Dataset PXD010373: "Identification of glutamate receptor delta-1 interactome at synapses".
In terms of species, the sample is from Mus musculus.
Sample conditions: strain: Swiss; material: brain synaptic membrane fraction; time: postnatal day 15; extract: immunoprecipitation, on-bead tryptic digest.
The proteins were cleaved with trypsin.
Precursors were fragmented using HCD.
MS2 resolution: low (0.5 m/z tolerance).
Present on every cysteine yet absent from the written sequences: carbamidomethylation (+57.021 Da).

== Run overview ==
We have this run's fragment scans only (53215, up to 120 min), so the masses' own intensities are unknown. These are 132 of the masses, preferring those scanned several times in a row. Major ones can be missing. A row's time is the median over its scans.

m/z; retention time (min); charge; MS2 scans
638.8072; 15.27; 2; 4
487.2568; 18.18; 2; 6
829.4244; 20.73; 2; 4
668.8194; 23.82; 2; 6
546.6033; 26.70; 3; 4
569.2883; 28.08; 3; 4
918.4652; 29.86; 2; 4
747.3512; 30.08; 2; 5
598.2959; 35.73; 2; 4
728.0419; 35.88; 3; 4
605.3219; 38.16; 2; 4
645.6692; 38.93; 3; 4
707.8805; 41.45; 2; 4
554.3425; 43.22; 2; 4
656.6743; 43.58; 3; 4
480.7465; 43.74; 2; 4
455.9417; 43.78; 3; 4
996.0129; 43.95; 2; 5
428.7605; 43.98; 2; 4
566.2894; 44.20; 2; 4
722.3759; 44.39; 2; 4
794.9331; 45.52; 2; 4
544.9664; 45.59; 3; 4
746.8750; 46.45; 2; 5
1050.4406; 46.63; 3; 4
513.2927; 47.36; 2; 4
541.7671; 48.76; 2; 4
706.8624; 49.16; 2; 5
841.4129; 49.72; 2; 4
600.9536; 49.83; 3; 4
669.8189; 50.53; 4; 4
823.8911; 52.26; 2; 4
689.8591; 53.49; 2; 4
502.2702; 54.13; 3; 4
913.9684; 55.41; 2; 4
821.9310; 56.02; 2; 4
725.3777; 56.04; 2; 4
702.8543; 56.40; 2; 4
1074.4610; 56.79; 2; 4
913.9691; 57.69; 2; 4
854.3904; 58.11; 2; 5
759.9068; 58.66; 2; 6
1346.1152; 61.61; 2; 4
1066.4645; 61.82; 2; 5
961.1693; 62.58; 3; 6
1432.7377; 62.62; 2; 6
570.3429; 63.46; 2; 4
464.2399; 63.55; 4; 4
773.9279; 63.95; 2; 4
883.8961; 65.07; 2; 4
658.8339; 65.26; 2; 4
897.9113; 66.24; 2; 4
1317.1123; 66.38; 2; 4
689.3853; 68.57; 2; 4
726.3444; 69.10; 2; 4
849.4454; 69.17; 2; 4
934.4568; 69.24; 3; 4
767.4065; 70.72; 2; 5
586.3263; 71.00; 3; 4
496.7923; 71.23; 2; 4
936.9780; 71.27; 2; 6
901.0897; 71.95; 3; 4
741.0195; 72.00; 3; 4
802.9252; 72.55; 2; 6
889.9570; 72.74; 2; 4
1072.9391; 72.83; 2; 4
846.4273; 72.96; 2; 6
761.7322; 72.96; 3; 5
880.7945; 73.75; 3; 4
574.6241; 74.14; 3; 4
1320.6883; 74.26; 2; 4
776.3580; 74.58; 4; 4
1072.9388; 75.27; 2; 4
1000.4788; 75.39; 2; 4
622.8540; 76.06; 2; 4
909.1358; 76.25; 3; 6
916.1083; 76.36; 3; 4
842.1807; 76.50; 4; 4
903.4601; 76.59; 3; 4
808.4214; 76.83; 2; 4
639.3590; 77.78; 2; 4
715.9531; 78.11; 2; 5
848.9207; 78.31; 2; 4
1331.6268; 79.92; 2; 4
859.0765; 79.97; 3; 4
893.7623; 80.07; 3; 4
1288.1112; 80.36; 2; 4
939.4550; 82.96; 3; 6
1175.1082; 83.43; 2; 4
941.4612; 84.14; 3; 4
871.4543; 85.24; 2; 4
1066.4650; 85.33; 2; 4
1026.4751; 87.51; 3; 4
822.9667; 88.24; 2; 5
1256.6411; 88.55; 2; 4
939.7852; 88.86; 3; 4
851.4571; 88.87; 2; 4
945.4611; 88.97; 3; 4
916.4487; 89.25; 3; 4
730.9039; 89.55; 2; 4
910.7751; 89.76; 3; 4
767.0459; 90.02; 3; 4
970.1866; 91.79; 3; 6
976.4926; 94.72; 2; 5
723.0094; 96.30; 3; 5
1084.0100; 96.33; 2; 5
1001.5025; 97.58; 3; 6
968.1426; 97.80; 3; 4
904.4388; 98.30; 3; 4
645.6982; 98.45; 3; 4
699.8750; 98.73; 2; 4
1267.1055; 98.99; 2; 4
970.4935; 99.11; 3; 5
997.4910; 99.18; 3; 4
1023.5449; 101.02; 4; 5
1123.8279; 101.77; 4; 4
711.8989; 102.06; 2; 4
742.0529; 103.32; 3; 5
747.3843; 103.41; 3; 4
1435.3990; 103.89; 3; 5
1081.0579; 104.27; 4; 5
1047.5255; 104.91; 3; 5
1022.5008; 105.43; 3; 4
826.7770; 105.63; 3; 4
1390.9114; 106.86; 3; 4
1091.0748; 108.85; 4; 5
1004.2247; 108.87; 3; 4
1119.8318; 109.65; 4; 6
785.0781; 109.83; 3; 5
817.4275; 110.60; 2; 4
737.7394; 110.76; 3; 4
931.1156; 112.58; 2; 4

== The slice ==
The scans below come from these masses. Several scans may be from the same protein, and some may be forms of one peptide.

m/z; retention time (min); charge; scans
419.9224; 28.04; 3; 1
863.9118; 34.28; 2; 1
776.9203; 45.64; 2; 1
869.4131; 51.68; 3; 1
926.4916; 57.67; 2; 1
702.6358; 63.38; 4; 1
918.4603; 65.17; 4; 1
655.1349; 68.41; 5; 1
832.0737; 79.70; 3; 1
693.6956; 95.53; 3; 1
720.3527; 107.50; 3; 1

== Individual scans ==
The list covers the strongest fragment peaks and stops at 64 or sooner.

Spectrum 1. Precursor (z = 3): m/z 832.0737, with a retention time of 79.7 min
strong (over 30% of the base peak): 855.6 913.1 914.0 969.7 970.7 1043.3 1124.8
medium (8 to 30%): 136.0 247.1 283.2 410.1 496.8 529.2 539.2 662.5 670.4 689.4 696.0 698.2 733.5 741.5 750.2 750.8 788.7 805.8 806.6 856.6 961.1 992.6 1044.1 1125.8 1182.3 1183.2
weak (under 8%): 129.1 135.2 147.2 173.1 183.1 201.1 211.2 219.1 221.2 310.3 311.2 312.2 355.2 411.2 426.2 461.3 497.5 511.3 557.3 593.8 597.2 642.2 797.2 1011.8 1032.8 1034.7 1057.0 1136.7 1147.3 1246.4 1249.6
Best candidate: MDYFLDVESAHRLLDVESAQR
Est. probability: 99%
Alternative assignments: none
Matched peaks:
461.3  y4
689.4  y6
593.8  y10++
662.5  y11++
698.2  y12++
741.5  y13++
805.8  y14++
855.6  y15++
913.1  y16++
969.7  y17++
1043.3  y18++
696.0  y18+++
1124.8  y19++
750.2  y19+++
1182.3  y20++
788.7  y20+++
247.1  b2
410.1  b3
557.3  b4
670.4  b5
539.2  b4-H2O
219.1  a2
529.2  a4
642.2  a5
136.0  imm. Y
411.2  b3 isotope

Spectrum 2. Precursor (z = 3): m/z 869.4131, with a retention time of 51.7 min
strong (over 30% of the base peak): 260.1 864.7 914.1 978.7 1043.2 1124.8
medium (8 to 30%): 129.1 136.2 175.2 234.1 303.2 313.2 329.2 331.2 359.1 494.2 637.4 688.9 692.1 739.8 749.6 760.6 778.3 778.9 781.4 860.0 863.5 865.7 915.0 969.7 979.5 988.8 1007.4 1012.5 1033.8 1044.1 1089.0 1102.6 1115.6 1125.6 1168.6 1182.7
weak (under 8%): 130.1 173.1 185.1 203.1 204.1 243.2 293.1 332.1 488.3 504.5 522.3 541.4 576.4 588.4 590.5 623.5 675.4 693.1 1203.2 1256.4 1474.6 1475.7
Best candidate: SDGVYEEVTATASQTTPKEAPDGPR
Est. probability: 99%
Alternative assignments: none
Matched peaks:
175.2  y1
329.2  y3
541.4  y5
1168.6  y11
778.3  y15++
864.7  y17++
914.1  y18++
978.7  y19++
1043.2  y20++
1124.8  y21++
203.1  b2
260.1  b3
359.1  b4
522.3  b5
1033.8  b20++
969.7  y19-H2O++
1115.6  y21-H2O++
185.1  b2-H2O
331.2  a4
494.2  a5
863.5  precursor-H2O+++
136.2  imm. Y

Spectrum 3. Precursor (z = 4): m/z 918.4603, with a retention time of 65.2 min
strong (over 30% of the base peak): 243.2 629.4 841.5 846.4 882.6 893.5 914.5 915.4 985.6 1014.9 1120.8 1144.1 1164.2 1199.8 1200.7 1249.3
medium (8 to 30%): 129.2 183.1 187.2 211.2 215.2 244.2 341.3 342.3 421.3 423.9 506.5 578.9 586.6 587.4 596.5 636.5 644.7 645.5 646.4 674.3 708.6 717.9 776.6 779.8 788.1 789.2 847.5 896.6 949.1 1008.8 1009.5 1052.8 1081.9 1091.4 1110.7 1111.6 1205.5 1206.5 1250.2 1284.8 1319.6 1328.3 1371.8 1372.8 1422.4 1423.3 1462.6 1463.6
Best candidate: LEVSSLAQTSSAVASSTDGSIHTESVDGIPDPQRTK
Est. probability: 99%
Alternative assignments: none
Matched peaks:
841.5  y7
421.3  y7++
506.5  y9++
1120.8  y21++
1164.2  y22++
776.6  y22+++
1199.8  y23++
1249.3  y24++
1284.8  y25++
1328.3  y26++
1371.8  y27++
1422.4  y28++
1014.9  y30+++
1052.8  y31+++
1081.9  y32+++
1110.7  y33+++
243.2  b2
342.3  b3
896.6  b19++
129.2  y1-H2O
1111.6  y21-H2O++
215.2  a2 or b4++
629.4  y5 or b6

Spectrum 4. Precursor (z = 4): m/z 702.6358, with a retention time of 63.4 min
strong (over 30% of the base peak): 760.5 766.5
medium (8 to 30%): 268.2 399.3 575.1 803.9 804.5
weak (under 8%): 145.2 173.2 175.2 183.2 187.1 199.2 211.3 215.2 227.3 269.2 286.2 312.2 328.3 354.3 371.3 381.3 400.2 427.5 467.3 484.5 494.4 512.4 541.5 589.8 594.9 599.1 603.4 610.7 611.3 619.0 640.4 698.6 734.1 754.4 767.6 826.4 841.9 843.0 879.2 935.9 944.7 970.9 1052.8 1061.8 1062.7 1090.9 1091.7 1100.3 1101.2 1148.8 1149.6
Best candidate: ATLLLPPTLMAASSEDDIDRRPIRR
Est. probability: 99%
Alternative assignments: none
Matched peaks:
175.2  y1
599.1  y9++
1100.3  y19++
766.5  y20+++
803.9  y21+++
173.2  b2
286.2  b3
399.3  b4
512.4  b5
268.2  b3-H2O
381.3  b4-H2O
494.4  b5-H2O
371.3  a4
760.5  y20-H2O+++ or y20-NH3+++
400.2  b4 isotope

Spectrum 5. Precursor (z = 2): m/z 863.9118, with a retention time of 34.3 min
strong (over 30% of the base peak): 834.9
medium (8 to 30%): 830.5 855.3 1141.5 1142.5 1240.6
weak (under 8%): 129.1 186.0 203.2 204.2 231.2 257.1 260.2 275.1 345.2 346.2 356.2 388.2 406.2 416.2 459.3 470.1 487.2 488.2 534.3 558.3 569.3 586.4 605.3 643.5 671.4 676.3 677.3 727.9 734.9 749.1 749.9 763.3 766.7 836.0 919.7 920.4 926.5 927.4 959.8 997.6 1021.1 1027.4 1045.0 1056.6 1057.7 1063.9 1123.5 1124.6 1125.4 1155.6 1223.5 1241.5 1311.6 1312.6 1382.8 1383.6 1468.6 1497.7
Best candidate: MVNAAVNTYSAAQSGSR
Est. probability: 99%
Alternative assignments: none
Matched peaks:
406.2  y4
534.3  y5
605.3  y6
676.3  y7
763.3  y8
926.5  y9
1027.4  y10
1141.5  y11
1240.6  y12
1311.6  y13
345.2  b3
416.2  b4
487.2  b5
586.4  b6
1123.5  y11-H2O
1124.6  y11-NH3
1223.5  y12-NH3
470.1  b5-NH3
569.3  b6-NH3
203.2  a2
488.2  b5 isotope
677.3  y7 isotope
927.4  y9 isotope
1125.4  y11-NH3 isotope
1142.5  y11 isotope
1241.5  y12 isotope
1312.6  y13 isotope

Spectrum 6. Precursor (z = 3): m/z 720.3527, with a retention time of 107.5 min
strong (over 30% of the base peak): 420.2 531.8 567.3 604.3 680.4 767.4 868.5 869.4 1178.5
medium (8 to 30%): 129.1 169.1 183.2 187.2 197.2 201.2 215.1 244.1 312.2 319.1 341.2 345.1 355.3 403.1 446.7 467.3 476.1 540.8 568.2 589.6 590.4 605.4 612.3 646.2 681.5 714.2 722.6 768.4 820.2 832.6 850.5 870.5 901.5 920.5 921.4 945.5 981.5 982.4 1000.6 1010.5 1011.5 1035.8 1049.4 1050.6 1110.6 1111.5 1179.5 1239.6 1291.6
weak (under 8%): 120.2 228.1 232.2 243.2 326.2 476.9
Best candidate: SRTPTS(+79.97)PLEELTSLFTSGR
Est. probability: 65%
Alternative assignments: SRTPT(+79.97)SPLEELTSLFTSGR 20%; SRT(+79.97)PTSPLEELTSLFTSGR 10%
Matched peaks (top candidate):
232.2  y2
319.1  y3
420.2  y4
567.3  y5
680.4  y6
767.4  y7
868.5  y8
981.5  y9
1110.6  y10
1239.6  y11
244.1  b2
345.1  b3
920.5  b8
1049.4  b9
1178.5  b10
589.6  b10++
1291.6  b11
646.2  b11++
215.1  y2-NH3
403.1  y4-NH3
612.3  b6-H3PO4
355.3  b7-H3PO4++
540.8  b10-H3PO4++
850.5  y15-H2O++ or y8-H2O
120.2  imm. F
568.2  y5 isotope
681.5  y6 isotope
768.4  y7 isotope
869.4  y8 isotope
921.4  b8 isotope
982.4  y9 isotope
1050.6  b9 isotope
1111.5  y10 isotope
1179.5  b10 isotope

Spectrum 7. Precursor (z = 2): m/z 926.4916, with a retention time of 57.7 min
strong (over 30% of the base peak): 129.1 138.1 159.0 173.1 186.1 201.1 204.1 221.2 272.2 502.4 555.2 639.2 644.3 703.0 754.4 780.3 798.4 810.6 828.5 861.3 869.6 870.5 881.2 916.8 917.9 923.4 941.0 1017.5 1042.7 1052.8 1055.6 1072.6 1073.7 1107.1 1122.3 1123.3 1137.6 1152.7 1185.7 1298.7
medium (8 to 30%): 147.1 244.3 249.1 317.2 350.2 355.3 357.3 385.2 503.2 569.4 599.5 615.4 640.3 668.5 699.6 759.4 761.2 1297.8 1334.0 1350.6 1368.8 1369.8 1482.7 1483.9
Best candidate: MTHNALENINVIGQGLK
Est. probability: 98%
Alternative assignments: none
Matched peaks:
147.1  y1
317.2  y3
502.4  y5
615.4  y6
828.5  y8
1055.6  y10
1297.8  y12
1368.8  y13
1482.7  y14
810.6  y15++
861.3  y16++
555.2  b5
668.5  b6
1350.6  b12
129.1  y1-H2O
780.3  b7-NH3
917.9  precursor-H2O++
503.2  y5 isotope
1369.8  y13 isotope
1483.9  y14 isotope

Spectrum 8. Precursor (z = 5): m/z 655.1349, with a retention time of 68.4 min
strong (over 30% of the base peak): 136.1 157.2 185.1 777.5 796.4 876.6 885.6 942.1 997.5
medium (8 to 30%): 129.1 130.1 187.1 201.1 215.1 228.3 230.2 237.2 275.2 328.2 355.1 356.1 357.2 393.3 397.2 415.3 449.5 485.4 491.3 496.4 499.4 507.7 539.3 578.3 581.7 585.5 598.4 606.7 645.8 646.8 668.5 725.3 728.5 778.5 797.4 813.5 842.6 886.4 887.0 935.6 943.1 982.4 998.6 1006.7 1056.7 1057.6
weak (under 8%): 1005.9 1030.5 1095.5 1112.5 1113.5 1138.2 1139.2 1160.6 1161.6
Best candidate: ALEGERNQVYTQLSEVDQVKEDLTEHIK
Est. probability: 99%
Alternative assignments: none
Matched peaks:
397.2  y3
1112.5  y9
777.5  y13++
885.6  y15++
942.1  y16++
1005.9  y17++
1056.7  y18++
1138.2  y19++
185.1  b2
997.5  b9
499.4  b9++
1160.6  b10
129.1  y1-H2O
130.1  y1-NH3
1095.5  y9-NH3
157.2  a2
876.6  y15-H2O++ or b23-H2O+++
136.1  imm. Y
998.6  b9 isotope
1113.5  y9 isotope

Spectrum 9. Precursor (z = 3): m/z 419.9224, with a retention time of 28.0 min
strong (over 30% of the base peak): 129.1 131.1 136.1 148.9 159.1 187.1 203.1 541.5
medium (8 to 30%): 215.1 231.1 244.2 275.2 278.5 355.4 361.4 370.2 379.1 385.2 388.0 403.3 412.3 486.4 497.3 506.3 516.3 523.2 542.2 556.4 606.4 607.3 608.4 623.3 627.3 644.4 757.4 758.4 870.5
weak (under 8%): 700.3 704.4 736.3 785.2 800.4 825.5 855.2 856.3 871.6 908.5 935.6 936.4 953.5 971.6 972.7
Best candidate: SAQTILQLQKK
Est. probability: 99%
Alternative assignments: none
Matched peaks:
275.2  y2
403.3  y3
516.3  y4
644.4  y5
757.4  y6
379.1  y6++
870.5  y7
971.6  y8
486.4  y8++
159.1  b2
556.4  b10++
129.1  y1-H2O
541.5  y9-H2O++
370.2  b4-H2O
131.1  a2
758.4  y6 isotope
871.6  y7 isotope
972.7  y8 isotope

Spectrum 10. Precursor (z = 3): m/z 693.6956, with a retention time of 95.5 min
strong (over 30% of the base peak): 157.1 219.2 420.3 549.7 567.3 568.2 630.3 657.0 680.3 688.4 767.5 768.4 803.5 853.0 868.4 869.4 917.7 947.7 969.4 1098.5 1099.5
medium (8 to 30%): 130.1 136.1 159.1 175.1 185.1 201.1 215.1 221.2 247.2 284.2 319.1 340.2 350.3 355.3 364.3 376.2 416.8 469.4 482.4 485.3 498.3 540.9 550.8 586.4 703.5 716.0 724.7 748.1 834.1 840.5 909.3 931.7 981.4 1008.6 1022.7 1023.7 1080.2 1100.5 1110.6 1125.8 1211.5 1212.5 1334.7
Best candidate: SRTPTSPLEELTSLFTSGR
Est. probability: 99%
Alternative assignments: none
Matched peaks:
175.1  y1
319.1  y3
420.3  y4
567.3  y5
284.2  y5++
680.3  y6
767.5  y7
868.4  y8
981.4  y9
1110.6  y10
630.3  b6
364.3  b7++
840.5  b8
969.4  b9
485.3  b9++
1098.5  b10
549.7  b10++
1211.5  b11
657.0  b12++
157.1  y1-H2O
215.1  y2-NH3
482.4  y9-H2O++
540.9  b10-H2O++
748.1  b14-H2O++
568.2  y5 isotope
768.4  y7 isotope
869.4  y8 isotope
1099.5  b10 isotope
1212.5  b11 isotope

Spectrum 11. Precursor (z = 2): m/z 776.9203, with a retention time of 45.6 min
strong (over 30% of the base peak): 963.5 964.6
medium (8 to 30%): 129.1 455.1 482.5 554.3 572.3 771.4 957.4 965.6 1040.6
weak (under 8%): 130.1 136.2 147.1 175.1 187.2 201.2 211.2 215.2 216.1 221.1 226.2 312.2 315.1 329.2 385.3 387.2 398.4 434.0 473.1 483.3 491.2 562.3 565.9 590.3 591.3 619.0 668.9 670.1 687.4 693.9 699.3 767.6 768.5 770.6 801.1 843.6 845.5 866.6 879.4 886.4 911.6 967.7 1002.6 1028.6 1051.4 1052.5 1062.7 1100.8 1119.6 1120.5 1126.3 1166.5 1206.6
Best candidate: SASTSGVPPPSVTPLR
Est. probability: 90%
Alternative assignments: none
Matched peaks:
175.1  y1
385.3  y3
866.6  y8
963.5  y9
482.5  y9++
1062.7  y10
1119.6  y11
1206.6  y12
491.2  b6
590.3  b7
687.4  b8
329.2  b4-H2O
473.1  b6-H2O
572.3  b7-H2O
562.3  a7
964.6  y9 isotope
1120.5  y11 isotope

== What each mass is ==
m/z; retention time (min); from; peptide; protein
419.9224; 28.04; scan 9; SAQTILQLQKK; Tmcc1
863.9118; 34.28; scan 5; MVNAAVNTYSAAQSGSR; Nyap2
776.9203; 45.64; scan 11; SASTSGVPPPSVTPLR; Nyap2
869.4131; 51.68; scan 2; SDGVYEEVTATASQTTPKEAPDGPR; Fcgr1
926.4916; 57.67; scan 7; MTHNALENINVIGQGLK; Tmcc1
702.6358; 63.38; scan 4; ATLLLPPTLMAASSEDDIDRRPIRR; Phactr1
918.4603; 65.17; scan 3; LEVSSLAQTSSAVASSTDGSIHTESVDGIPDPQRTK; Tmcc1
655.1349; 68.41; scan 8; ALEGERNQVYTQLSEVDQVKEDLTEHIK; Mia2
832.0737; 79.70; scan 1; MDYFLDVESAHRLLDVESAQR; Phactr1
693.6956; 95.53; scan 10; SRTPTSPLEELTSLFTSGR; Nyap2
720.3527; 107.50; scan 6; SRTPTS(+79.97)PLEELTSLFTSGR (site uncertain); Nyap2

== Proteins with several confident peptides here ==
- Scans 1 and 4: 2 peptides of Phosphatase and actin regulator 1 (Phactr1, Q2M3X8). These scans cover residues 6-26 and 38-62 of its 580 residues.
- Scans 3, 7 and 9: 3 peptides of Transmembrane and coiled-coil domains protein 1 (Tmcc1, Q69ZZ6). These scans cover residues 37-53, 192-227 and 284-294 of its 649 residues.
- Scans 5, 6, 10 and 11: 3 peptides of Neuronal tyrosine-phosphorylated phosphoinositide-3-kinase adapter 2 (Nyap2, Q8BM65). These scans cover residues 516-551 and 649-664 of its 682 residues.